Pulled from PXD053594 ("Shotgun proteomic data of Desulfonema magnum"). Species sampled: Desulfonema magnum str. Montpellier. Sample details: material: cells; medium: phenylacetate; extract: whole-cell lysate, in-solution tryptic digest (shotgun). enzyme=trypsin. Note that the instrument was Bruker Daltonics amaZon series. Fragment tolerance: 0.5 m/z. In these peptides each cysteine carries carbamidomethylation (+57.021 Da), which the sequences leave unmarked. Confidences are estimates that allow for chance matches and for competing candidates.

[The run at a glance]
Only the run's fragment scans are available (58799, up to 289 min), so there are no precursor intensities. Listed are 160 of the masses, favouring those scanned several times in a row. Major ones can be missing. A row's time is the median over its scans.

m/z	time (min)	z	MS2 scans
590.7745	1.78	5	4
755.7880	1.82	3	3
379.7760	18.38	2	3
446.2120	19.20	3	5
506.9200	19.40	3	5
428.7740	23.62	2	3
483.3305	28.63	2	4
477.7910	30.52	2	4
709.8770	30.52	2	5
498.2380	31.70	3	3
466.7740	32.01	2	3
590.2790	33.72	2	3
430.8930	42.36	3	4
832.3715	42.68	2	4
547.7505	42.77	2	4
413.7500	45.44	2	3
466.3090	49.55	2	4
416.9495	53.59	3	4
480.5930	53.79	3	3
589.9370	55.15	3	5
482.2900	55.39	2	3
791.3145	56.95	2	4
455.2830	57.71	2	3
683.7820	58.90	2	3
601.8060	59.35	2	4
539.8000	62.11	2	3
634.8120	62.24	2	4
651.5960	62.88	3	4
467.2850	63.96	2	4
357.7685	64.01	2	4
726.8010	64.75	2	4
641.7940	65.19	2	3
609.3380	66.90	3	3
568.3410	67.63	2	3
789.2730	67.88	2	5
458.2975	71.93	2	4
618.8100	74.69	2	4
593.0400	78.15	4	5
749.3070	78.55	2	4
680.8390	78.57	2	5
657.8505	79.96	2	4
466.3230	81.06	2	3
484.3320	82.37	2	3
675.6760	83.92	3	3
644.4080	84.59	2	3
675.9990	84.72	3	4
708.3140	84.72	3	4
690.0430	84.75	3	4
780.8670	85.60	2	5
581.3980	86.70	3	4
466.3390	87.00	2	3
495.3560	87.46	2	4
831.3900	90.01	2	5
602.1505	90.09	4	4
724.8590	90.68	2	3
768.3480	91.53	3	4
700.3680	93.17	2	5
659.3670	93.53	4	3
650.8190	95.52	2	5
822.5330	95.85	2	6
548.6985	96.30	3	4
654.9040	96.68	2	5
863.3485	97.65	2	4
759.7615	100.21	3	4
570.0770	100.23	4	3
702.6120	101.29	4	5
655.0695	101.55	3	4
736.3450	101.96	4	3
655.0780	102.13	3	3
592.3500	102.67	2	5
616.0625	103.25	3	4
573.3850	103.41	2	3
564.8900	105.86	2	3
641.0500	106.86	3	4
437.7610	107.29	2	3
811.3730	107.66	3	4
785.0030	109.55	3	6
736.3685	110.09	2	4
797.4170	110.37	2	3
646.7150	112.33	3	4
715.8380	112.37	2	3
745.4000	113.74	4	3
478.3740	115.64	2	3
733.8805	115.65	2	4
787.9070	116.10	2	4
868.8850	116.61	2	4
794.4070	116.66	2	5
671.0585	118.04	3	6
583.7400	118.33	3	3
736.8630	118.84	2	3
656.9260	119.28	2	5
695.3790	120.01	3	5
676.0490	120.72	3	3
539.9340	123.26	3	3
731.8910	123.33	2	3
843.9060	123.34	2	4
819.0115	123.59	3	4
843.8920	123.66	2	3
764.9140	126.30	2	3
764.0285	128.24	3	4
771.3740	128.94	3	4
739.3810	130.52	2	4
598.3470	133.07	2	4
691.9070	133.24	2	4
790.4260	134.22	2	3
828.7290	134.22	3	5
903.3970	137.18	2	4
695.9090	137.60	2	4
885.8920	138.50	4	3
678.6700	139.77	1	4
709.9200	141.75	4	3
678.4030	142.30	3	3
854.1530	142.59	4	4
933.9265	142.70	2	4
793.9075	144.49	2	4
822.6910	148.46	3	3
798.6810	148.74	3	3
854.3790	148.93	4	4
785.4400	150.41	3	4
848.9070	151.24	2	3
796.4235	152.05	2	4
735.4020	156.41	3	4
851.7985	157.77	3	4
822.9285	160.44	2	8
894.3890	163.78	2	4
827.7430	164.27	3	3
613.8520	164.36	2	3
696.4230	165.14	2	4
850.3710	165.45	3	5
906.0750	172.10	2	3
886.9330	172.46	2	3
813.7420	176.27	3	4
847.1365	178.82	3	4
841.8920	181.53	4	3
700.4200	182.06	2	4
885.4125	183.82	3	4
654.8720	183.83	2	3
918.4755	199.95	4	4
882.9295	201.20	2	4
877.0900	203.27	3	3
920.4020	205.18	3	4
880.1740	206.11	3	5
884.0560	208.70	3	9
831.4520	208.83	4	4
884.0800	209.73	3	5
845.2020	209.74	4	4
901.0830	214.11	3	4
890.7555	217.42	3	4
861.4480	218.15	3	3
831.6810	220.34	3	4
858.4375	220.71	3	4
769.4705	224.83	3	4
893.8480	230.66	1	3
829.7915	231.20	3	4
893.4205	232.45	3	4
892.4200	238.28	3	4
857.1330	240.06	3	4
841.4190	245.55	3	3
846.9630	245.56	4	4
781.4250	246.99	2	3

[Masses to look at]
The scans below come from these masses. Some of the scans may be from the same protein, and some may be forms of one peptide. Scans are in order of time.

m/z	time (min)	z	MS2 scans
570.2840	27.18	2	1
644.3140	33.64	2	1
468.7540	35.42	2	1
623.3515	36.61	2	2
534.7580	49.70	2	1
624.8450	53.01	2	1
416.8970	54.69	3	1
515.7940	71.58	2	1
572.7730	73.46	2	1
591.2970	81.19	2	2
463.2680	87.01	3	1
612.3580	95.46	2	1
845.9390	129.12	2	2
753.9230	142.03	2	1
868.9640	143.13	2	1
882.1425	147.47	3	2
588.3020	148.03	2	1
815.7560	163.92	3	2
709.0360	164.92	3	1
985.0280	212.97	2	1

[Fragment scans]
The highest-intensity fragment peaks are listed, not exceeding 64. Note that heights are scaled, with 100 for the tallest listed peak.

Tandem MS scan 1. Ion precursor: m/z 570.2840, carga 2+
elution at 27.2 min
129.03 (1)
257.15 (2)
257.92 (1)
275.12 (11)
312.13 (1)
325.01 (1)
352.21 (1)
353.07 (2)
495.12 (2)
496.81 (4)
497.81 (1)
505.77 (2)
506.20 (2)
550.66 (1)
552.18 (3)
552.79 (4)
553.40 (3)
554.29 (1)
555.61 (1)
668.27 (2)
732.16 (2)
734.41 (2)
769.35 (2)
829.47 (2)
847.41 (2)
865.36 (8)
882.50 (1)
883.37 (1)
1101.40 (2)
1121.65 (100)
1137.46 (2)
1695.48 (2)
Top hit: EQITDYDKK
Confidence: high, 99%
Ion assignments:
129.03 (1) y1-H2O
257.15 (2) y2-H2O
257.92 (1) none
275.12 (11) y2
312.13 (1) none
325.01 (1) none
352.21 (1) none
353.07 (2) b3-H2O
495.12 (2) none
496.81 (4) y8-H2O++
497.81 (1) none
505.77 (2) none
506.20 (2) y8++
550.66 (1) none
552.18 (3) none
552.79 (4) none
553.40 (3) none
554.29 (1) none
555.61 (1) none
668.27 (2) none
732.16 (2) none
734.41 (2) none
769.35 (2) y6
829.47 (2) none
847.41 (2) none
865.36 (8) b7
882.50 (1) none
883.37 (1) none
1101.40 (2) none
1121.65 (100) none
1137.46 (2) none
1695.48 (2) none

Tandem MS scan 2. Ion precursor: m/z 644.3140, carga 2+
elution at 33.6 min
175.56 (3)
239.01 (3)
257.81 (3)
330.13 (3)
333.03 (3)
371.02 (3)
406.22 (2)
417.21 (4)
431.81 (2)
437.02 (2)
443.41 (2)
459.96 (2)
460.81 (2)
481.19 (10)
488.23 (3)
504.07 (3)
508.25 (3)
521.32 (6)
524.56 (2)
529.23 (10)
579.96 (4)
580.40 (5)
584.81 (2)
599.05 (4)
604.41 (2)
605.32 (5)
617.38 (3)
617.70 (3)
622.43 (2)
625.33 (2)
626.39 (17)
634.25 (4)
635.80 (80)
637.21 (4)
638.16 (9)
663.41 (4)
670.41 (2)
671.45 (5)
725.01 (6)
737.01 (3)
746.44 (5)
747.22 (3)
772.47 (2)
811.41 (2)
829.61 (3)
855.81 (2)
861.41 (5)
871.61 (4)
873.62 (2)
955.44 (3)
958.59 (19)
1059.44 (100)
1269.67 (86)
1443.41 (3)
Top hit: LDTPDGKVEGEK
Confidence: medium, 70%
Runners-up: anything else (very low, 30%)
Ion assignments:
175.56 (3) none
239.01 (3) none
257.81 (3) none
330.13 (3) b3
333.03 (3) y3
371.02 (3) none
406.22 (2) none
417.21 (4) none
431.81 (2) none
437.02 (2) none
443.41 (2) none
459.96 (2) none
460.81 (2) none
481.19 (10) none
488.23 (3) none
504.07 (3) none
508.25 (3) none
521.32 (6) none
524.56 (2) none
529.23 (10) none
579.96 (4) none
580.40 (5) none
584.81 (2) none
599.05 (4) none
604.41 (2) none
605.32 (5) none
617.38 (3) none
617.70 (3) none
622.43 (2) none
625.33 (2) none
626.39 (17) none
634.25 (4) none
635.80 (80) none
637.21 (4) none
638.16 (9) none
663.41 (4) none
670.41 (2) none
671.45 (5) y6-H2O
725.01 (6) none
737.01 (3) none
746.44 (5) y7
747.22 (3) none
772.47 (2) none
811.41 (2) none
829.61 (3) none
855.81 (2) none
861.41 (5) y8
871.61 (4) none
873.62 (2) none
955.44 (3) b9
958.59 (19) y9
1059.44 (100) y10
1269.67 (86) none
1443.41 (3) none

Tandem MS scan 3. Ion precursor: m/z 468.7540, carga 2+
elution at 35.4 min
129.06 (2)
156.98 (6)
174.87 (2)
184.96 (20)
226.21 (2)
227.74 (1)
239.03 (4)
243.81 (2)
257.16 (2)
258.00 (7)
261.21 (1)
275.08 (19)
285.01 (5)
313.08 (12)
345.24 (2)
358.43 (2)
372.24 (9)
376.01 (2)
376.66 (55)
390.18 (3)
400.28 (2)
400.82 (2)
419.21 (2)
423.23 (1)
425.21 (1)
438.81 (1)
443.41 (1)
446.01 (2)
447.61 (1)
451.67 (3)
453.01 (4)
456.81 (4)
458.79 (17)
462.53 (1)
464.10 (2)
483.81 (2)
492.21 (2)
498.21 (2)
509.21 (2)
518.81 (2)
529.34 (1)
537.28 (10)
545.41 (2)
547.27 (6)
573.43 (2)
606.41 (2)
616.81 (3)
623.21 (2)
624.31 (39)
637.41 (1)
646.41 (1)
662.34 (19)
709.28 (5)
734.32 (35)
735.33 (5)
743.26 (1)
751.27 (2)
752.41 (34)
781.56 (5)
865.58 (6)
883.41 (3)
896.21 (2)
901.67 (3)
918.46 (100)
Top hit: ALQSFDQK
Confidence: high, 98%
Ion assignments:
129.06 (2) none
156.98 (6) none
174.87 (2) none
184.96 (20) b2
226.21 (2) none
227.74 (1) none
239.03 (4) none
243.81 (2) none
257.16 (2) y2-H2O
258.00 (7) none
261.21 (1) none
275.08 (19) y2
285.01 (5) none
313.08 (12) b3 or y5++
345.24 (2) none
358.43 (2) none
372.24 (9) y3-H2O or a4
376.01 (2) none
376.66 (55) y6++
390.18 (3) y3
400.28 (2) none
400.82 (2) none
419.21 (2) none
423.23 (1) none
425.21 (1) none
438.81 (1) none
443.41 (1) none
446.01 (2) none
447.61 (1) none
451.67 (3) none
453.01 (4) none
456.81 (4) none
458.79 (17) none
462.53 (1) none
464.10 (2) none
483.81 (2) none
492.21 (2) none
498.21 (2) none
509.21 (2) none
518.81 (2) none
529.34 (1) none
537.28 (10) y4
545.41 (2) none
547.27 (6) b5
573.43 (2) none
606.41 (2) none
616.81 (3) none
623.21 (2) none
624.31 (39) y5
637.41 (1) none
646.41 (1) none
662.34 (19) b6
709.28 (5) none
734.32 (35) y6-H2O
735.33 (5) none
743.26 (1) none
751.27 (2) none
752.41 (34) y6
781.56 (5) none
865.58 (6) y7
883.41 (3) none
896.21 (2) none
901.67 (3) none
918.46 (100) none

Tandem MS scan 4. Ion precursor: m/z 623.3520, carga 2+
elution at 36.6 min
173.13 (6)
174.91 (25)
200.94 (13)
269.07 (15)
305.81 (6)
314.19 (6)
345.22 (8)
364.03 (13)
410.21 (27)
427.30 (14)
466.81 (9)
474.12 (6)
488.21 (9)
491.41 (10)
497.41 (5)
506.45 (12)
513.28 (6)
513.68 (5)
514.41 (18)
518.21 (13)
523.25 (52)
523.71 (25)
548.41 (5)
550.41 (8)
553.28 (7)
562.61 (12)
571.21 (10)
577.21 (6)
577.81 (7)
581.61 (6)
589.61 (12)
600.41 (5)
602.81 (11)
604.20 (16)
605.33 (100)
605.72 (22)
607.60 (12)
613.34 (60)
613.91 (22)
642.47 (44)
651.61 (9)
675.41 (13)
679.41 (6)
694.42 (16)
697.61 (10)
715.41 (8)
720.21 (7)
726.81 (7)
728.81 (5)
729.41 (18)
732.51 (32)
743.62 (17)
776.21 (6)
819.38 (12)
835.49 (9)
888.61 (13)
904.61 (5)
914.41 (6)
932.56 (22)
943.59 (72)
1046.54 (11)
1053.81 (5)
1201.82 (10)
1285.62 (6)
Top hit: TVIISGAADDKR
Confidence: high, 99%
Ion assignments:
173.13 (6) a2
174.91 (25) none
200.94 (13) b2
269.07 (15) none
305.81 (6) none
314.19 (6) b3
345.22 (8) none
364.03 (13) none
410.21 (27) none
427.30 (14) b4
466.81 (9) y9++
474.12 (6) none
488.21 (9) none
491.41 (10) none
497.41 (5) b5-NH3
506.45 (12) none
513.28 (6) none
513.68 (5) none
514.41 (18) b5
518.21 (13) none
523.25 (52) y10++
523.71 (25) none
548.41 (5) none
550.41 (8) none
553.28 (7) b6-H2O
562.61 (12) none
571.21 (10) b6
577.21 (6) none
577.81 (7) none
581.61 (6) none
589.61 (12) none
600.41 (5) none
602.81 (11) none
604.20 (16) y5
605.33 (100) none
605.72 (22) none
607.60 (12) none
613.34 (60) none
613.91 (22) none
642.47 (44) b7
651.61 (9) none
675.41 (13) y6
679.41 (6) none
694.42 (16) none
697.61 (10) none
715.41 (8) y7-NH3
720.21 (7) none
726.81 (7) none
728.81 (5) none
729.41 (18) none
732.51 (32) y7
743.62 (17) none
776.21 (6) none
819.38 (12) y8
835.49 (9) none
888.61 (13) none
904.61 (5) none
914.41 (6) y9-H2O
932.56 (22) y9
943.59 (72) b10
1046.54 (11) none
1053.81 (5) b11-H2O
1201.82 (10) none
1285.62 (6) none

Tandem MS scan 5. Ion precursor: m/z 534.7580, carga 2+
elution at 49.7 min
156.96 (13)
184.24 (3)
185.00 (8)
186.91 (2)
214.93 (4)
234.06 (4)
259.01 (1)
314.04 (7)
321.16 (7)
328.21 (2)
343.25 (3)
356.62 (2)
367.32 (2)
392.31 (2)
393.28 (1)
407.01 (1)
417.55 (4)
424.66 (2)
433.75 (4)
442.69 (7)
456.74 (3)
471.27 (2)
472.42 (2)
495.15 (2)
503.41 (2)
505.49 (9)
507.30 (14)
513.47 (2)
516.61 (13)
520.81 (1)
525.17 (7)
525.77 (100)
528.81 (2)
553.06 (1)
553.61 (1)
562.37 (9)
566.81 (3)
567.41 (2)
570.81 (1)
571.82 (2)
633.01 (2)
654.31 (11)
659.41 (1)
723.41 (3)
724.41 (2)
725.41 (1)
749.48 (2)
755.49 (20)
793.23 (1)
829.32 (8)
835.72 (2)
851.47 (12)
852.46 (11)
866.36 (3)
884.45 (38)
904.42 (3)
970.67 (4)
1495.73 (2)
Top hit: ALETFDASSK
Confidence: high, 99%
Ion assignments:
156.96 (13) a2
184.24 (3) none
185.00 (8) b2
186.91 (2) none
214.93 (4) none
234.06 (4) y2
259.01 (1) none
314.04 (7) b3
321.16 (7) y3
328.21 (2) none
343.25 (3) none
356.62 (2) none
367.32 (2) none
392.31 (2) none
393.28 (1) none
407.01 (1) none
417.55 (4) none
424.66 (2) none
433.75 (4) y8-H2O++
442.69 (7) y8++
456.74 (3) none
471.27 (2) none
472.42 (2) none
495.15 (2) none
503.41 (2) none
505.49 (9) none
507.30 (14) y5
513.47 (2) none
516.61 (13) none
520.81 (1) none
525.17 (7) none
525.77 (100) prec-H2O++
528.81 (2) none
553.06 (1) none
553.61 (1) none
562.37 (9) b5
566.81 (3) none
567.41 (2) none
570.81 (1) none
571.82 (2) none
633.01 (2) none
654.31 (11) y6
659.41 (1) none
723.41 (3) none
724.41 (2) none
725.41 (1) none
749.48 (2) none
755.49 (20) y7
793.23 (1) none
829.32 (8) none
835.72 (2) none
851.47 (12) none
852.46 (11) none
866.36 (3) y8-H2O
884.45 (38) y8
904.42 (3) b9-H2O
970.67 (4) none
1495.73 (2) none

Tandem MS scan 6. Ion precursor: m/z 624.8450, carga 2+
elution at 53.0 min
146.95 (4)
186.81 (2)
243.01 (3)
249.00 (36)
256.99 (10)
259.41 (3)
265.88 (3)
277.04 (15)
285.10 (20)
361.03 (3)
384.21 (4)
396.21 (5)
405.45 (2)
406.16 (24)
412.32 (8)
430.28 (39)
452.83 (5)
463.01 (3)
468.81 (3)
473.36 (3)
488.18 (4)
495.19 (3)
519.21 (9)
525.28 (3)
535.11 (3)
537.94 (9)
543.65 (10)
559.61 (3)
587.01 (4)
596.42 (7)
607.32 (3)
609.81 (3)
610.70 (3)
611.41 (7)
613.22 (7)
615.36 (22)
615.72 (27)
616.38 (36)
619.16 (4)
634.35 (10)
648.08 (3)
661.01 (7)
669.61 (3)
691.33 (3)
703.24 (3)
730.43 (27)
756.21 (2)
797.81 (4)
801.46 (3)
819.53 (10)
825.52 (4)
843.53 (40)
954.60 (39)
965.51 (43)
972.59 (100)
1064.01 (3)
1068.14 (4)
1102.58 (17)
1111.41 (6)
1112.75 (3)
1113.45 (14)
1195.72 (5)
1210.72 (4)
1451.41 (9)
Top hit: YIELDGKPSVK
Confidence: high, 99%
Ion assignments:
146.95 (4) none
186.81 (2) none
243.01 (3) none
249.00 (36) a2
256.99 (10) none
259.41 (3) none
265.88 (3) none
277.04 (15) b2
285.10 (20) none
361.03 (3) none
384.21 (4) none
396.21 (5) none
405.45 (2) none
406.16 (24) b3
412.32 (8) y4-H2O
430.28 (39) y4
452.83 (5) none
463.01 (3) none
468.81 (3) none
473.36 (3) none
488.18 (4) none
495.19 (3) none
519.21 (9) b4
525.28 (3) none
535.11 (3) none
537.94 (9) none
543.65 (10) y10++
559.61 (3) none
587.01 (4) none
596.42 (7) none
607.32 (3) none
609.81 (3) none
610.70 (3) none
611.41 (7) none
613.22 (7) none
615.36 (22) y6
615.72 (27) prec-H2O++
616.38 (36) none
619.16 (4) none
634.35 (10) b5
648.08 (3) none
661.01 (7) none
669.61 (3) none
691.33 (3) b6
703.24 (3) none
730.43 (27) y7
756.21 (2) none
797.81 (4) none
801.46 (3) b7-H2O
819.53 (10) b7
825.52 (4) y8-H2O
843.53 (40) y8
954.60 (39) none
965.51 (43) none
972.59 (100) y9
1064.01 (3) none
1068.14 (4) none
1102.58 (17) b10
1111.41 (6) none
1112.75 (3) none
1113.45 (14) none
1195.72 (5) none
1210.72 (4) none
1451.41 (9) none

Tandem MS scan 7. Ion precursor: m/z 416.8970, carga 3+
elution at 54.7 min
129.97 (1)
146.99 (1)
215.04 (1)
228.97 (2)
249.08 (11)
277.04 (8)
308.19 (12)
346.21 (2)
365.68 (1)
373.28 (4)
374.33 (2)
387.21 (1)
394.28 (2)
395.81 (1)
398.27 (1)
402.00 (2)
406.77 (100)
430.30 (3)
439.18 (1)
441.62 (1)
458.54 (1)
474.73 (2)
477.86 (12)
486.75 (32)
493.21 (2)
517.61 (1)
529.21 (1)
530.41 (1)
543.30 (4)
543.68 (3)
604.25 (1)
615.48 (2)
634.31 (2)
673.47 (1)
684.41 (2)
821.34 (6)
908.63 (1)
The same neutral mass as scan 6, at another charge, but 2 min later. Shared peaks include scan 6's b2, b5 and y4.
Top hit: YIELDGKPSVK
Confidence: high, 99%
Ion assignments:
129.97 (1) none
146.99 (1) none
215.04 (1) none
228.97 (2) none
249.08 (11) a2
277.04 (8) b2
308.19 (12) y6++
346.21 (2) none
365.68 (1) none
373.28 (4) none
374.33 (2) none
387.21 (1) none
394.28 (2) none
395.81 (1) none
398.27 (1) none
402.00 (2) none
406.77 (100) none
430.30 (3) y4
439.18 (1) none
441.62 (1) none
458.54 (1) none
474.73 (2) none
477.86 (12) y9-H2O++
486.75 (32) y9++
493.21 (2) none
517.61 (1) none
529.21 (1) none
530.41 (1) none
543.30 (4) none
543.68 (3) none
604.25 (1) none
615.48 (2) none
634.31 (2) b5
673.47 (1) none
684.41 (2) none
821.34 (6) none
908.63 (1) none

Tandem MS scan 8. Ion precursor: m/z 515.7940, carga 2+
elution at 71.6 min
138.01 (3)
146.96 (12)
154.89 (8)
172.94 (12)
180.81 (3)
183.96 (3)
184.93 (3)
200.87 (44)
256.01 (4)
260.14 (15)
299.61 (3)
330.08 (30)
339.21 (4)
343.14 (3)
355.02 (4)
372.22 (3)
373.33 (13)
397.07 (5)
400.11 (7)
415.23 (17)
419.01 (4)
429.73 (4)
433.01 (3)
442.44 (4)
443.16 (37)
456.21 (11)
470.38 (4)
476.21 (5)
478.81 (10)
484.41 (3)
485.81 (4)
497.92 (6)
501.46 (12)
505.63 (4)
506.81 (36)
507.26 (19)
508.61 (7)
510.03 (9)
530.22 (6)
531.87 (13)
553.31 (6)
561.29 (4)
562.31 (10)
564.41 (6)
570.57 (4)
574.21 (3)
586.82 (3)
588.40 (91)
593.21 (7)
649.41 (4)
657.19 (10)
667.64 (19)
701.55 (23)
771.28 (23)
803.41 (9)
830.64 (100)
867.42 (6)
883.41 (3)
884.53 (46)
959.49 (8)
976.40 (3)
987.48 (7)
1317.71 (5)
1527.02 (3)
Top hit: AEEISQIIK
Confidence: high, 99%
Ion assignments:
138.01 (3) none
146.96 (12) y1
154.89 (8) none
172.94 (12) a2
180.81 (3) none
183.96 (3) none
184.93 (3) none
200.87 (44) b2
256.01 (4) none
260.14 (15) y2
299.61 (3) none
330.08 (30) b3
339.21 (4) none
343.14 (3) none
355.02 (4) none
372.22 (3) none
373.33 (13) y3
397.07 (5) none
400.11 (7) none
415.23 (17) a4
419.01 (4) none
429.73 (4) none
433.01 (3) none
442.44 (4) none
443.16 (37) b4
456.21 (11) none
470.38 (4) none
476.21 (5) none
478.81 (10) none
484.41 (3) y4-NH3
485.81 (4) none
497.92 (6) none
501.46 (12) y4
505.63 (4) none
506.81 (36) prec-H2O++
507.26 (19) none
508.61 (7) none
510.03 (9) none
530.22 (6) b5
531.87 (13) none
553.31 (6) none
561.29 (4) none
562.31 (10) none
564.41 (6) none
570.57 (4) none
574.21 (3) none
586.82 (3) none
588.40 (91) y5
593.21 (7) none
649.41 (4) none
657.19 (10) none
667.64 (19) none
701.55 (23) y6
771.28 (23) b7
803.41 (9) none
830.64 (100) y7
867.42 (6) b8-NH3
883.41 (3) none
884.53 (46) b8
959.49 (8) y8
976.40 (3) none
987.48 (7) none
1317.71 (5) none
1527.02 (3) none

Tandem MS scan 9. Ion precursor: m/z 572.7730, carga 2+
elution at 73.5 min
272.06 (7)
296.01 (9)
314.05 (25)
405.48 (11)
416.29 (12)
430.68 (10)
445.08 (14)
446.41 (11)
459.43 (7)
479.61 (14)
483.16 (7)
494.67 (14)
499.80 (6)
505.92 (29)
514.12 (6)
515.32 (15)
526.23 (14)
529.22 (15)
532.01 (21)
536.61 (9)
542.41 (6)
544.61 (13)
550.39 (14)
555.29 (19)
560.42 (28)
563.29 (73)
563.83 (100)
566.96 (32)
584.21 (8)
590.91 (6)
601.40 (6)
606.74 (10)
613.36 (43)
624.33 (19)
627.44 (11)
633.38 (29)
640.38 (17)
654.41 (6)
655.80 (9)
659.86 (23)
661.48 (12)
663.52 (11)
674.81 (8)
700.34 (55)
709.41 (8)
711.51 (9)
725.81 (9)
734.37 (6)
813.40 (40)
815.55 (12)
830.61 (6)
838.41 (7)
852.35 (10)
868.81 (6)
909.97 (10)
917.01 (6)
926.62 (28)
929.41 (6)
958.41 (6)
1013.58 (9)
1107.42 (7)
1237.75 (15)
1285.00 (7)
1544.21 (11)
Top hit: MSILSSDTYK
Confidence: high, 99%
Ion assignments:
272.06 (7) none
296.01 (9) none
314.05 (25) b3-H2O
405.48 (11) none
416.29 (12) none
430.68 (10) none
445.08 (14) b4
446.41 (11) none
459.43 (7) none
479.61 (14) none
483.16 (7) none
494.67 (14) none
499.80 (6) none
505.92 (29) none
514.12 (6) b5-H2O
515.32 (15) none
526.23 (14) y4
529.22 (15) none
532.01 (21) none
536.61 (9) none
542.41 (6) none
544.61 (13) none
550.39 (14) none
555.29 (19) none
560.42 (28) none
563.29 (73) none
563.83 (100) prec-H2O++
566.96 (32) none
584.21 (8) none
590.91 (6) none
601.40 (6) b6-H2O
606.74 (10) none
613.36 (43) y5
624.33 (19) none
627.44 (11) none
633.38 (29) none
640.38 (17) none
654.41 (6) none
655.80 (9) none
659.86 (23) none
661.48 (12) none
663.52 (11) none
674.81 (8) none
700.34 (55) y6
709.41 (8) none
711.51 (9) none
725.81 (9) none
734.37 (6) b7
813.40 (40) y7
815.55 (12) none
830.61 (6) none
838.41 (7) none
852.35 (10) none
868.81 (6) none
909.97 (10) none
917.01 (6) none
926.62 (28) y8
929.41 (6) none
958.41 (6) none
1013.58 (9) y9
1107.42 (7) none
1237.75 (15) none
1285.00 (7) none
1544.21 (11) none

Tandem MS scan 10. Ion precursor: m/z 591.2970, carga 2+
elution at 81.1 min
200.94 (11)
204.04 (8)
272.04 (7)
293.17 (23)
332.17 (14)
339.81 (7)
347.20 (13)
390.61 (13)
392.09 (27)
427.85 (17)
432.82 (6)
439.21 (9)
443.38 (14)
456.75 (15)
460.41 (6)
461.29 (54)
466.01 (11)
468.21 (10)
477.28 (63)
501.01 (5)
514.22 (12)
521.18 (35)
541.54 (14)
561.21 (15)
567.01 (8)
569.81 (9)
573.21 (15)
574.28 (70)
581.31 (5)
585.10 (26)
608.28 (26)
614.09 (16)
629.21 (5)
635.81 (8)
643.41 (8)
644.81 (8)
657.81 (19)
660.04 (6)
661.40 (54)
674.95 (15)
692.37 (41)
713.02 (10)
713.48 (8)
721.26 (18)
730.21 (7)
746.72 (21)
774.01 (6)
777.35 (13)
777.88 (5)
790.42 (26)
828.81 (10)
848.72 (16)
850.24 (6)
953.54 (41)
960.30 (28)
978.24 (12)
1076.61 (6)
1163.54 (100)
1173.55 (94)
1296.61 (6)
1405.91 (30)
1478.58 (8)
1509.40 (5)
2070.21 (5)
Top hit: DLYESIEQGK
Confidence: high, 99%
Ion assignments:
200.94 (11) a2
204.04 (8) y2
272.04 (7) none
293.17 (23) none
332.17 (14) y3
339.81 (7) none
347.20 (13) none
390.61 (13) none
392.09 (27) b3
427.85 (17) none
432.82 (6) none
439.21 (9) none
443.38 (14) y4-H2O
456.75 (15) none
460.41 (6) none
461.29 (54) y4
466.01 (11) none
468.21 (10) y8-H2O++
477.28 (63) y8++
501.01 (5) none
514.22 (12) none
521.18 (35) b4
541.54 (14) none
561.21 (15) none
567.01 (8) none
569.81 (9) none
573.21 (15) none
574.28 (70) y5
581.31 (5) none
585.10 (26) none
608.28 (26) b5
614.09 (16) none
629.21 (5) none
635.81 (8) none
643.41 (8) y6-H2O
644.81 (8) none
657.81 (19) none
660.04 (6) none
661.40 (54) y6
674.95 (15) none
692.37 (41) none
713.02 (10) none
713.48 (8) none
721.26 (18) b6
730.21 (7) none
746.72 (21) none
774.01 (6) none
777.35 (13) none
777.88 (5) none
790.42 (26) y7
828.81 (10) none
848.72 (16) none
850.24 (6) b7
953.54 (41) y8
960.30 (28) b8-H2O
978.24 (12) b8
1076.61 (6) none
1163.54 (100) none
1173.55 (94) none
1296.61 (6) none
1405.91 (30) none
1478.58 (8) none
1509.40 (5) none
2070.21 (5) none

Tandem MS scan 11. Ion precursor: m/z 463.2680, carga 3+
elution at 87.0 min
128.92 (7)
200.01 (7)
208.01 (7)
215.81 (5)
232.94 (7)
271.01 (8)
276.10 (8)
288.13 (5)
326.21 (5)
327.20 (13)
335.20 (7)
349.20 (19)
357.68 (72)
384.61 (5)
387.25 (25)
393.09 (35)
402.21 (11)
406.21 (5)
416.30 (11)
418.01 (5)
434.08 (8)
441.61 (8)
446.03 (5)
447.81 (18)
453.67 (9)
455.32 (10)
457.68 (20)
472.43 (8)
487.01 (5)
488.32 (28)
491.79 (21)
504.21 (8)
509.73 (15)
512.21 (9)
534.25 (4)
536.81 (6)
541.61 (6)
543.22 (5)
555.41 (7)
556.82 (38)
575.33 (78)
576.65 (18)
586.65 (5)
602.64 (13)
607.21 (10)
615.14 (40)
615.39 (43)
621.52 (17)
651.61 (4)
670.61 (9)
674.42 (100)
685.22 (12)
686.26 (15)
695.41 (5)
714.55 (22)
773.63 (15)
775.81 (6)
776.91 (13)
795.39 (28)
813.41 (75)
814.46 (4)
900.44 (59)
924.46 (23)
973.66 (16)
Top hit: KSTVAQVVSVLEK
Confidence: high, 99%
Ion assignments:
128.92 (7) none
200.01 (7) none
208.01 (7) none
215.81 (5) none
232.94 (7) none
271.01 (8) none
276.10 (8) y2
288.13 (5) none
326.21 (5) none
327.20 (13) none
335.20 (7) none
349.20 (19) none
357.68 (72) b7++
384.61 (5) none
387.25 (25) y7++
393.09 (35) none
402.21 (11) none
406.21 (5) none
416.30 (11) b4
418.01 (5) none
434.08 (8) none
441.61 (8) none
446.03 (5) none
447.81 (18) none
453.67 (9) none
455.32 (10) none
457.68 (20) none
472.43 (8) none
487.01 (5) y9++
488.32 (28) y4
491.79 (21) none
504.21 (8) none
509.73 (15) none
512.21 (9) none
534.25 (4) none
536.81 (6) none
541.61 (6) none
543.22 (5) none
555.41 (7) none
556.82 (38) b11++
575.33 (78) y5
576.65 (18) none
586.65 (5) none
602.64 (13) none
607.21 (10) none
615.14 (40) none
615.39 (43) b6
621.52 (17) b12++ or y12-H2O++
651.61 (4) none
670.61 (9) none
674.42 (100) y6
685.22 (12) none
686.26 (15) none
695.41 (5) none
714.55 (22) b7
773.63 (15) y7
775.81 (6) none
776.91 (13) none
795.39 (28) b8-H2O
813.41 (75) b8
814.46 (4) b8 13C
900.44 (59) b9
924.46 (23) none
973.66 (16) none

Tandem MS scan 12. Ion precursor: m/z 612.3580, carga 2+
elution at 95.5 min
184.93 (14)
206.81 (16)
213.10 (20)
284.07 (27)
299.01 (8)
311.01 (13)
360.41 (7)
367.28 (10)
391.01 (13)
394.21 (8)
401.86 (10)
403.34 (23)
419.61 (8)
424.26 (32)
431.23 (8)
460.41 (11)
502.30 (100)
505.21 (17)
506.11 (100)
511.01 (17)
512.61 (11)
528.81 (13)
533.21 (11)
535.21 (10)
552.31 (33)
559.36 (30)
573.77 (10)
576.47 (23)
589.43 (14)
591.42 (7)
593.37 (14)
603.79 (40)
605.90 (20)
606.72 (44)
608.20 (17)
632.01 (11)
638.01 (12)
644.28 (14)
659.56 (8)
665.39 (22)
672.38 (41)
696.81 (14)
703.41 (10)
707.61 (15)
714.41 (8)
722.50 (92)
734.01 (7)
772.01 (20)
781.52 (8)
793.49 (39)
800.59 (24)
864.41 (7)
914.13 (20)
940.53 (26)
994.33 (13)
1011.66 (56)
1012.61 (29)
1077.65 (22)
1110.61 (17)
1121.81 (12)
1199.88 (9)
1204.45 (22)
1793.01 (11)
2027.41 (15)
Top hit: LVAFAGIQGGYK
Confidence: high, 99%
Ion assignments:
184.93 (14) none
206.81 (16) none
213.10 (20) b2
284.07 (27) none
299.01 (8) none
311.01 (13) none
360.41 (7) none
367.28 (10) y3
391.01 (13) none
394.21 (8) none
401.86 (10) none
403.34 (23) a4
419.61 (8) none
424.26 (32) y4
431.23 (8) b4
460.41 (11) none
502.30 (100) b5
505.21 (17) none
506.11 (100) y10++
511.01 (17) none
512.61 (11) none
528.81 (13) none
533.21 (11) none
535.21 (10) y5-NH3
552.31 (33) y5
559.36 (30) b6
573.77 (10) none
576.47 (23) none
589.43 (14) none
591.42 (7) none
593.37 (14) none
603.79 (40) prec-H2O++
605.90 (20) none
606.72 (44) none
608.20 (17) none
632.01 (11) none
638.01 (12) none
644.28 (14) none
659.56 (8) none
665.39 (22) y6
672.38 (41) b7
696.81 (14) none
703.41 (10) none
707.61 (15) none
714.41 (8) none
722.50 (92) y7
734.01 (7) none
772.01 (20) none
781.52 (8) none
793.49 (39) y8
800.59 (24) b8
864.41 (7) none
914.13 (20) none
940.53 (26) y9
994.33 (13) none
1011.66 (56) y10
1012.61 (29) y10 13C
1077.65 (22) b11
1110.61 (17) y11
1121.81 (12) none
1199.88 (9) none
1204.45 (22) none
1793.01 (11) none
2027.41 (15) none

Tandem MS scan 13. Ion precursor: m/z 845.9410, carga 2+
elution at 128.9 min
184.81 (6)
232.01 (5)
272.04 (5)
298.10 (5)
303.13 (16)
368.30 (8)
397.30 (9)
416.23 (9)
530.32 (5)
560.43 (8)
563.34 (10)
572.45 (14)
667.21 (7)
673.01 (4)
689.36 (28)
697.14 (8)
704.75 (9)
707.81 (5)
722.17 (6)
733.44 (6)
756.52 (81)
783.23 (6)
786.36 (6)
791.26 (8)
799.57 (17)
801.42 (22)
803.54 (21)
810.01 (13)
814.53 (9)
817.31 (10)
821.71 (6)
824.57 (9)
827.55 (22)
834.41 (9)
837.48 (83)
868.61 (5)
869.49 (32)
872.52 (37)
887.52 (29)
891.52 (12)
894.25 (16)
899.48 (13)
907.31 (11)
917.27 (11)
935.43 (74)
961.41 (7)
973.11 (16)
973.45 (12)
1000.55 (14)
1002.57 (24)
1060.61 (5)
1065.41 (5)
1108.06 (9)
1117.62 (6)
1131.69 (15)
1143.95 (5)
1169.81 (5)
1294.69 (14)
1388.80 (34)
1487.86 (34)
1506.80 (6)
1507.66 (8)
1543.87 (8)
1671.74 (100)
Top hit: AILVYEDMPENIVGK
Confidence: high, 99%
Ion assignments:
184.81 (6) none
232.01 (5) none
272.04 (5) none
298.10 (5) none
303.13 (16) y3
368.30 (8) none
397.30 (9) b4
416.23 (9) y4
530.32 (5) y5
560.43 (8) b5
563.34 (10) none
572.45 (14) none
667.21 (7) none
673.01 (4) none
689.36 (28) b6
697.14 (8) none
704.75 (9) none
707.81 (5) none
722.17 (6) none
733.44 (6) none
756.52 (81) y7
783.23 (6) none
786.36 (6) b7-H2O
791.26 (8) none
799.57 (17) none
801.42 (22) none
803.54 (21) none
810.01 (13) none
814.53 (9) none
817.31 (10) none
821.71 (6) none
824.57 (9) none
827.55 (22) none
834.41 (9) none
837.48 (83) none
868.61 (5) none
869.49 (32) y8-H2O
872.52 (37) none
887.52 (29) y8
891.52 (12) none
894.25 (16) none
899.48 (13) none
907.31 (11) none
917.27 (11) none
935.43 (74) b8
961.41 (7) none
973.11 (16) none
973.45 (12) none
1000.55 (14) none
1002.57 (24) y9
1060.61 (5) none
1065.41 (5) none
1108.06 (9) none
1117.62 (6) none
1131.69 (15) y10
1143.95 (5) none
1169.81 (5) none
1294.69 (14) y11
1388.80 (34) b12
1487.86 (34) b13
1506.80 (6) y13
1507.66 (8) none
1543.87 (8) none
1671.74 (100) none

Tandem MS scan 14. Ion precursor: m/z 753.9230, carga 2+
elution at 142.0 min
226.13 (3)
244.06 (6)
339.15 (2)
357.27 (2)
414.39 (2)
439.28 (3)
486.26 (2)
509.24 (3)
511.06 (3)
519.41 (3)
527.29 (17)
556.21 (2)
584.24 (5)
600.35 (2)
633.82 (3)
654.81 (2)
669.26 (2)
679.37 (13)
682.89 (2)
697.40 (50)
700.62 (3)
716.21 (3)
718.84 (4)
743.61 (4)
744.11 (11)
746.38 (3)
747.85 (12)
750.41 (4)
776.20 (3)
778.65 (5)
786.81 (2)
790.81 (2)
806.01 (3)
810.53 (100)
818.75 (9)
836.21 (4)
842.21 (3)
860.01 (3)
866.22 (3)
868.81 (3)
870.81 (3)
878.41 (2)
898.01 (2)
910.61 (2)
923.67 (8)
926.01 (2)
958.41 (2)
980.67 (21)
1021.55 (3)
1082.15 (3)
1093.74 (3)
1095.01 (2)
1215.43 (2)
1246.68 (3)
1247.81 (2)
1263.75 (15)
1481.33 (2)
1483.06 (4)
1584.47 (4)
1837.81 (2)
Top hit: GVADALGIPLNEIPK
Confidence: high, 99%
Ion assignments:
226.13 (3) y2-H2O
244.06 (6) none
339.15 (2) none
357.27 (2) y3
414.39 (2) b5
439.28 (3) none
486.26 (2) y4
509.24 (3) b6-H2O
511.06 (3) none
519.41 (3) none
527.29 (17) b6
556.21 (2) none
584.24 (5) b7
600.35 (2) y5
633.82 (3) none
654.81 (2) none
669.26 (2) none
679.37 (13) b8-H2O
682.89 (2) none
697.40 (50) b8
700.62 (3) none
716.21 (3) none
718.84 (4) none
743.61 (4) none
744.11 (11) none
746.38 (3) none
747.85 (12) none
750.41 (4) none
776.20 (3) none
778.65 (5) none
786.81 (2) none
790.81 (2) none
806.01 (3) none
810.53 (100) y7
818.75 (9) none
836.21 (4) none
842.21 (3) none
860.01 (3) none
866.22 (3) none
868.81 (3) none
870.81 (3) none
878.41 (2) none
898.01 (2) none
910.61 (2) none
923.67 (8) y8
926.01 (2) none
958.41 (2) none
980.67 (21) y9
1021.55 (3) b11
1082.15 (3) none
1093.74 (3) y10
1095.01 (2) none
1215.43 (2) none
1246.68 (3) b13-NH3
1247.81 (2) b13-NH3 13C
1263.75 (15) b13
1481.33 (2) none
1483.06 (4) none
1584.47 (4) none
1837.81 (2) none

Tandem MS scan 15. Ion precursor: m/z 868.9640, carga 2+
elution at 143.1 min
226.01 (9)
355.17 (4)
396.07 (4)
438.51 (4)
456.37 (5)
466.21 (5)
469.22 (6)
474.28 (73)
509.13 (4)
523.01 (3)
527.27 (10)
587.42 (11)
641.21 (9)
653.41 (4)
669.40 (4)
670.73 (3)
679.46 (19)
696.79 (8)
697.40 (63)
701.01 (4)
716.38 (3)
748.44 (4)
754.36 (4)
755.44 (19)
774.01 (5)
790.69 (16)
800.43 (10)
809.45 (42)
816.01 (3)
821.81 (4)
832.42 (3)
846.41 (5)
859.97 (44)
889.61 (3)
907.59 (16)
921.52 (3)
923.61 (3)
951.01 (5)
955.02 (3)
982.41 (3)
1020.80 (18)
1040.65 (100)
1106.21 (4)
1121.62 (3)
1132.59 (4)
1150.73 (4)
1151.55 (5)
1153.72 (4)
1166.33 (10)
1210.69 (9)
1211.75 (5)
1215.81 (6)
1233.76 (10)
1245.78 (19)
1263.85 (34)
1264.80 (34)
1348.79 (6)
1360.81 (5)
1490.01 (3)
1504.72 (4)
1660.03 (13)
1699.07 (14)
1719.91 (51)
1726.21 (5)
Against scan 14, the neutral mass is about 230.08 Da heavier. Shared peaks include scan 14's b6, b8 and b13. Moved by the same mass: that scan's y3 to 587.42 (y5 here), y4 to 716.38 (y6 here), y7 to 1040.65 (y9 here), y8 to 1153.72 (y10 here), y9 to 1210.69 (y11 here).
Top hit: GVADALGIPLNEIPKET
Confidence: high, 99%
Ion assignments:
226.01 (9) none
355.17 (4) none
396.07 (4) none
438.51 (4) none
456.37 (5) y4-H2O
466.21 (5) none
469.22 (6) none
474.28 (73) y4
509.13 (4) none
523.01 (3) none
527.27 (10) b6
587.42 (11) y5
641.21 (9) none
653.41 (4) y12-H2O++
669.40 (4) a8
670.73 (3) none
679.46 (19) b8-H2O
696.79 (8) none
697.40 (63) b8
701.01 (4) none
716.38 (3) y6
748.44 (4) none
754.36 (4) none
755.44 (19) y14++
774.01 (5) none
790.69 (16) none
800.43 (10) none
809.45 (42) b16++
816.01 (3) none
821.81 (4) none
832.42 (3) none
846.41 (5) none
859.97 (44) prec-H2O++
889.61 (3) b10-H2O
907.59 (16) b10
921.52 (3) none
923.61 (3) none
951.01 (5) none
955.02 (3) none
982.41 (3) none
1020.80 (18) none
1040.65 (100) y9
1106.21 (4) none
1121.62 (3) none
1132.59 (4) b12-H2O
1150.73 (4) b12
1151.55 (5) none
1153.72 (4) y10
1166.33 (10) none
1210.69 (9) y11
1211.75 (5) y11 13C
1215.81 (6) none
1233.76 (10) none
1245.78 (19) b13-H2O
1263.85 (34) b13
1264.80 (34) none
1348.79 (6) none
1360.81 (5) b14
1490.01 (3) none
1504.72 (4) none
1660.03 (13) none
1699.07 (14) none
1719.91 (51) none
1726.21 (5) none

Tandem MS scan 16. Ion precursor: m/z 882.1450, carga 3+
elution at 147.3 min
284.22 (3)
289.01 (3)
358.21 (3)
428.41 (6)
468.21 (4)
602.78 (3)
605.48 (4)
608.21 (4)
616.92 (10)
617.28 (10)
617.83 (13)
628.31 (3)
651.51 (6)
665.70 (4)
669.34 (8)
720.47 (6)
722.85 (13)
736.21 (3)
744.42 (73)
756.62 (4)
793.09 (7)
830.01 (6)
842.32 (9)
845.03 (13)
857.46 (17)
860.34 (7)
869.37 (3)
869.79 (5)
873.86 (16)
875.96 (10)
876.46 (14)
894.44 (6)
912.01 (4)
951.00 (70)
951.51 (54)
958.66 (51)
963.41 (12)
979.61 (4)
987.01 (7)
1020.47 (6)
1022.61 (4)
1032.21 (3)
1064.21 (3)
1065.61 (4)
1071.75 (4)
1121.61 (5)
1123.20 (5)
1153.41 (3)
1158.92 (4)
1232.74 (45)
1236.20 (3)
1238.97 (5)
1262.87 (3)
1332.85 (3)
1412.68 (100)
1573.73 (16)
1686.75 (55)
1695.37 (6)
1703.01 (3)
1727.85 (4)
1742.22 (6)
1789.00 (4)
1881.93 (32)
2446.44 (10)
Top hit: AKEYIDKGDLVPDEITIPMILDR
Confidence: high, 99%
Ion assignments:
284.22 (3) none
289.01 (3) none
358.21 (3) none
428.41 (6) none
468.21 (4) none
602.78 (3) none
605.48 (4) b5
608.21 (4) none
616.92 (10) none
617.28 (10) b11++
617.83 (13) none
628.31 (3) none
651.51 (6) none
665.70 (4) none
669.34 (8) none
720.47 (6) b6
722.85 (13) b13++
736.21 (3) none
744.42 (73) y6
756.62 (4) y13++
793.09 (7) none
830.01 (6) none
842.32 (9) none
845.03 (13) none
857.46 (17) y7
860.34 (7) none
869.37 (3) none
869.79 (5) none
873.86 (16) none
875.96 (10) none
876.46 (14) prec-H2O+++
894.44 (6) b16++
912.01 (4) none
951.00 (70) b17++
951.51 (54) none
958.66 (51) y8
963.41 (12) y17++
979.61 (4) none
987.01 (7) none
1020.47 (6) none
1022.61 (4) none
1032.21 (3) none
1064.21 (3) none
1065.61 (4) none
1071.75 (4) y9
1121.61 (5) b20++
1123.20 (5) none
1153.41 (3) none
1158.92 (4) y20++
1232.74 (45) b11
1236.20 (3) none
1238.97 (5) none
1262.87 (3) none
1332.85 (3) none
1412.68 (100) y12
1573.73 (16) b14
1686.75 (55) b15
1695.37 (6) none
1703.01 (3) none
1727.85 (4) none
1742.22 (6) none
1789.00 (4) none
1881.93 (32) none
2446.44 (10) none

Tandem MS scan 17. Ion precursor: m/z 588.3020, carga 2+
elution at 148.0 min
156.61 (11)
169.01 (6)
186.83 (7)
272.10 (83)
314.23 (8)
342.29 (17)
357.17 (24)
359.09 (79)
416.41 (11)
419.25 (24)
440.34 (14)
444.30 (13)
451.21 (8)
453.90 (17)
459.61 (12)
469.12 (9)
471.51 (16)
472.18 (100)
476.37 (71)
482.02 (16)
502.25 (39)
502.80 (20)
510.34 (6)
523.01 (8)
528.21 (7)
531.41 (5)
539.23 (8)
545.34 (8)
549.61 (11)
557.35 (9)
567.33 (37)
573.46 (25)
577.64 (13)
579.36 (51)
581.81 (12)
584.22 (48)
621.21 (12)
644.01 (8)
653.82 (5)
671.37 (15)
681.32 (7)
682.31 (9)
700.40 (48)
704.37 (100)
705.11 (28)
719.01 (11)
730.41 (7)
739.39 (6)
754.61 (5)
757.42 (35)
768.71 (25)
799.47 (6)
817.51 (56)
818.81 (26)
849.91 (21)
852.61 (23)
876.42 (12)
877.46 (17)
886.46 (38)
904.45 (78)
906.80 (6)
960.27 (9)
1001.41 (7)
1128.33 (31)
Top hit: DGWLLDGFPR
Confidence: high, 99%
Ion assignments:
156.61 (11) none
169.01 (6) none
186.83 (7) none
272.10 (83) y2
314.23 (8) none
342.29 (17) none
357.17 (24) none
359.09 (79) b3
416.41 (11) none
419.25 (24) y3
440.34 (14) none
444.30 (13) a4
451.21 (8) none
453.90 (17) none
459.61 (12) none
469.12 (9) none
471.51 (16) none
472.18 (100) b4
476.37 (71) y4
482.02 (16) none
502.25 (39) y8++
502.80 (20) none
510.34 (6) none
523.01 (8) none
528.21 (7) none
531.41 (5) none
539.23 (8) none
545.34 (8) none
549.61 (11) none
557.35 (9) a5
567.33 (37) b5-H2O
573.46 (25) none
577.64 (13) none
579.36 (51) prec-H2O++
581.81 (12) none
584.22 (48) none
621.21 (12) none
644.01 (8) none
653.82 (5) none
671.37 (15) none
681.32 (7) none
682.31 (9) b6-H2O
700.40 (48) b6
704.37 (100) y6
705.11 (28) none
719.01 (11) none
730.41 (7) none
739.39 (6) b7-H2O
754.61 (5) none
757.42 (35) b7
768.71 (25) none
799.47 (6) y7-H2O
817.51 (56) y7
818.81 (26) none
849.91 (21) none
852.61 (23) none
876.42 (12) a8
877.46 (17) none
886.46 (38) b8-H2O
904.45 (78) b8
906.80 (6) none
960.27 (9) none
1001.41 (7) b9
1128.33 (31) none

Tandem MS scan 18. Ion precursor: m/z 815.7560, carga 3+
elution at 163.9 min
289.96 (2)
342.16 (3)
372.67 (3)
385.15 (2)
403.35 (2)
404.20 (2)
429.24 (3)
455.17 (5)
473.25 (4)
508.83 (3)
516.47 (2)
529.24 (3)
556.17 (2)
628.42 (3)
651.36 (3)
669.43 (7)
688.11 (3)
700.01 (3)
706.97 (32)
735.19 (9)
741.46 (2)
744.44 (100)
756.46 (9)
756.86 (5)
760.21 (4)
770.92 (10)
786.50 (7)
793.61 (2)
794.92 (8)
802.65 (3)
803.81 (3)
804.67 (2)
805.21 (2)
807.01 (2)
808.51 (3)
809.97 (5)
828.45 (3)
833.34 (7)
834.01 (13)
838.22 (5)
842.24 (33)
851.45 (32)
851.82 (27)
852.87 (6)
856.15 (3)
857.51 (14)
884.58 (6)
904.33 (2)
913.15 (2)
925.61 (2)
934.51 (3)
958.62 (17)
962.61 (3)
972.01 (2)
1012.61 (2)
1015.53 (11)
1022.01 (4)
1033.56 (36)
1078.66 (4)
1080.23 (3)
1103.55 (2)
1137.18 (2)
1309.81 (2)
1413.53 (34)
Against scan 16, the neutral mass is about 199.17 Da lighter. The peaks in common include that scan's y6, y7, y8 and y13++. Shifted by that mass, divided by the ion's charge: scan 16's b11 to 1033.56 (b9 here), b16++ to 794.92 (b14++ here), b17++ to 851.45 (b15++ here), b20++ to 1022.01 (b18++ here).
Top hit: EYIDKGDLVPDEITIPMILDR
Confidence: high, 99%
Ion assignments:
289.96 (2) none
342.16 (3) none
372.67 (3) none
385.15 (2) none
403.35 (2) y3
404.20 (2) none
429.24 (3) y7++
455.17 (5) none
473.25 (4) none
508.83 (3) none
516.47 (2) y4
529.24 (3) none
556.17 (2) none
628.42 (3) none
651.36 (3) none
669.43 (7) none
688.11 (3) none
700.01 (3) none
706.97 (32) y12++
735.19 (9) b13-H2O++
741.46 (2) none
744.44 (100) y6
756.46 (9) y13++
756.86 (5) none
760.21 (4) none
770.92 (10) none
786.50 (7) none
793.61 (2) none
794.92 (8) b14++
802.65 (3) none
803.81 (3) none
804.67 (2) none
805.21 (2) none
807.01 (2) none
808.51 (3) none
809.97 (5) prec-H2O+++
828.45 (3) none
833.34 (7) none
834.01 (13) none
838.22 (5) none
842.24 (33) none
851.45 (32) b15++
851.82 (27) none
852.87 (6) none
856.15 (3) none
857.51 (14) y7
884.58 (6) none
904.33 (2) none
913.15 (2) none
925.61 (2) none
934.51 (3) b8
958.62 (17) y8
962.61 (3) none
972.01 (2) none
1012.61 (2) none
1015.53 (11) b9-H2O
1022.01 (4) b18++
1033.56 (36) b9
1078.66 (4) b19++
1080.23 (3) none
1103.55 (2) none
1137.18 (2) none
1309.81 (2) none
1413.53 (34) none

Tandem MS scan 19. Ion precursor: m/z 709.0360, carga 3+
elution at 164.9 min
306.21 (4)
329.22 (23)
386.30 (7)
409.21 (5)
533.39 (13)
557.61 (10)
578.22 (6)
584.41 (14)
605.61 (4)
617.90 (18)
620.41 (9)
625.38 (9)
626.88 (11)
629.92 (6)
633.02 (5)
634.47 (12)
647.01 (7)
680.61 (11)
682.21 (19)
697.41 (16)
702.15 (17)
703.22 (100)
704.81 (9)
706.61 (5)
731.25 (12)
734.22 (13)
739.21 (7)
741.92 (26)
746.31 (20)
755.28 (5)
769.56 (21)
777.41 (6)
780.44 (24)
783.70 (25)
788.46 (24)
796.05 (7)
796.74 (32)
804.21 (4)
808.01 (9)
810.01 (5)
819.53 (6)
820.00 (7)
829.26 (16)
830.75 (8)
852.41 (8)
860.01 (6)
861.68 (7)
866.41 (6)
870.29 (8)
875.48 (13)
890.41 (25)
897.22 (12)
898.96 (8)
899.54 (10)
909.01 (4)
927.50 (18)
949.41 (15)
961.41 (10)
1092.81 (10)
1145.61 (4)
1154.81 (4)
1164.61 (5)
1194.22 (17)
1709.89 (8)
Top hit: EVFPGLYVAGMAANATFGGPR
Confidence: high, 99%
Ion assignments:
306.21 (4) none
329.22 (23) y3
386.30 (7) y4
409.21 (5) none
533.39 (13) y5
557.61 (10) none
578.22 (6) none
584.41 (14) none
605.61 (4) none
617.90 (18) none
620.41 (9) none
625.38 (9) b6-H2O
626.88 (11) none
629.92 (6) none
633.02 (5) none
634.47 (12) y6
647.01 (7) none
680.61 (11) none
682.21 (19) none
697.41 (16) none
702.15 (17) b14-H2O++
703.22 (100) prec-H2O+++
704.81 (9) none
706.61 (5) none
731.25 (12) none
734.22 (13) none
739.21 (7) none
741.92 (26) y15++
746.31 (20) b15++
755.28 (5) none
769.56 (21) none
777.41 (6) none
780.44 (24) none
783.70 (25) none
788.46 (24) none
796.05 (7) none
796.74 (32) b16++
804.21 (4) none
808.01 (9) none
810.01 (5) none
819.53 (6) y8
820.00 (7) none
829.26 (16) none
830.75 (8) none
852.41 (8) none
860.01 (6) none
861.68 (7) b17-H2O++
866.41 (6) y18-H2O++
870.29 (8) b17++
875.48 (13) y18++
890.41 (25) y9
897.22 (12) none
898.96 (8) b18++
899.54 (10) none
909.01 (4) none
927.50 (18) b19++
949.41 (15) y19++
961.41 (10) y10
1092.81 (10) y11
1145.61 (4) none
1154.81 (4) none
1164.61 (5) b11
1194.22 (17) none
1709.89 (8) none

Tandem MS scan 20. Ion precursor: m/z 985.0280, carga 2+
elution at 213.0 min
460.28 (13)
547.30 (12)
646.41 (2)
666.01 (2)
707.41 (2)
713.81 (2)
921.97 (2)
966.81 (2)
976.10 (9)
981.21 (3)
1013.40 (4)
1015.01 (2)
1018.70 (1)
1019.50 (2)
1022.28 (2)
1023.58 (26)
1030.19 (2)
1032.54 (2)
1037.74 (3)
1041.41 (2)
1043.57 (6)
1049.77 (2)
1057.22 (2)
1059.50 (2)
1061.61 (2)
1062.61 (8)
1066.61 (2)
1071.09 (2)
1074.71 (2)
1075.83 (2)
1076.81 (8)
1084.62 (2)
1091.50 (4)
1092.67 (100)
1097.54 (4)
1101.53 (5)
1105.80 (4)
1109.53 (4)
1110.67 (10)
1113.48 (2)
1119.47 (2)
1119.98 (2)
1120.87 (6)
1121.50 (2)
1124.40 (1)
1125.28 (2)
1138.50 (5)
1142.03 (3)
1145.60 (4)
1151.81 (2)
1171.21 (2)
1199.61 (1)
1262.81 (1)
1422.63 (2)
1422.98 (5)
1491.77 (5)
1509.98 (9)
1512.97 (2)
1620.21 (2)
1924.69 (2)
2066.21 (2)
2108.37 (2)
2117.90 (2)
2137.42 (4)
Top hit: LTDVFMAVFDAIVSPESK
Confidence: fairly high, 90%
Ion assignments:
460.28 (13) y4
547.30 (12) y5
646.41 (2) y6
666.01 (2) none
707.41 (2) none
713.81 (2) none
921.97 (2) none
966.81 (2) none
976.10 (9) prec-H2O++
981.21 (3) none
1013.40 (4) none
1015.01 (2) none
1018.70 (1) none
1019.50 (2) none
1022.28 (2) none
1023.58 (26) none
1030.19 (2) none
1032.54 (2) none
1037.74 (3) none
1041.41 (2) none
1043.57 (6) none
1049.77 (2) none
1057.22 (2) none
1059.50 (2) none
1061.61 (2) none
1062.61 (8) none
1066.61 (2) none
1071.09 (2) none
1074.71 (2) none
1075.83 (2) y10-NH3
1076.81 (8) none
1084.62 (2) none
1091.50 (4) none
1092.67 (100) y10
1097.54 (4) none
1101.53 (5) none
1105.80 (4) none
1109.53 (4) none
1110.67 (10) none
1113.48 (2) none
1119.47 (2) none
1119.98 (2) none
1120.87 (6) none
1121.50 (2) none
1124.40 (1) none
1125.28 (2) none
1138.50 (5) none
1142.03 (3) none
1145.60 (4) none
1151.81 (2) none
1171.21 (2) none
1199.61 (1) none
1262.81 (1) none
1422.63 (2) none
1422.98 (5) b13
1491.77 (5) b14-H2O
1509.98 (9) b14
1512.97 (2) none
1620.21 (2) none
1924.69 (2) none
2066.21 (2) none
2108.37 (2) none
2117.90 (2) none
2137.42 (4) none

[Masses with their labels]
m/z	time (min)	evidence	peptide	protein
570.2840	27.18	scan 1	EQITDYDKK	atpA
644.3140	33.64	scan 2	LDTPDGKVEGEK (uncertain)	thiG, if the peptide is right
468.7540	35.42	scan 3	ALQSFDQK	CBS domain-containing protein (A0A975BH42)
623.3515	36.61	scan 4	TVIISGAADDKR	dnaN
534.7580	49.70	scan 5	ALETFDASSK	cdhC
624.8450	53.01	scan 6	YIELDGKPSVK	adk
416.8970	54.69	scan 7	YIELDGKPSVK	adk
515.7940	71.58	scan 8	AEEISQIIK	atpA
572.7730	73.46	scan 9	MSILSSDTYK	dnaN
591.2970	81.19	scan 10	DLYESIEQGK	katA
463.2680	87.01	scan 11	KSTVAQVVSVLEK	atpA
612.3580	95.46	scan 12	LVAFAGIQGGYK	cdhC
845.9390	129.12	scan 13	AILVYEDMPENIVGK	CBS domain-containing protein (A0A975BH42)
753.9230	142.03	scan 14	GVADALGIPLNEIPK	katA
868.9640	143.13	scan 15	GVADALGIPLNEIPKET	katA
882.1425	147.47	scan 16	AKEYIDKGDLVPDEITIPMILDR	adk
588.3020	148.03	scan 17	DGWLLDGFPR	adk
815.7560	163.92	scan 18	EYIDKGDLVPDEITIPMILDR	adk
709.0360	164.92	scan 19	EVFPGLYVAGMAANATFGGPR	thiG
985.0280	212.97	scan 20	LTDVFMAVFDAIVSPESK	CBS domain-containing protein (A0A975BH42)

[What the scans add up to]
- Scans 1, 8 and 11: 3 peptides of ATP synthase subunit alpha (atpA, A0A975BXY0). These scans cover residues 5-22 and 202-214 of its 513 residues.
- Scans 3, 13 and 20: 3 peptides of CBS domain-containing protein (dnm_014110, A0A975BH42). These scans cover residues 35-42, 48-62 and 170-187 of its 187 residues.
- Scans 4 and 9: 2 peptides of Beta sliding clamp (dnaN, A0A975GKF0). These scans cover residues 141-152 and 276-285 of its 372 residues.
- Scans 5 and 12: 2 peptides of CO-methylating acetyl-CoA synthase (cdhC, A0A975BGZ4). These scans cover residues 4-15 and 27-36 of its 737 residues.
- Scans 6, 7, 16, 17 and 18: 4 peptides of Adenylate kinase (adk, A0A975BKU8). These scans cover residues 49-71, 79-88 and 200-210 of its 220 residues.
- Scans 10, 14 and 15: 3 peptides of Catalase (katA, A0A975BKI2). These scans cover residues 244-253 and 471-487 of its 487 residues.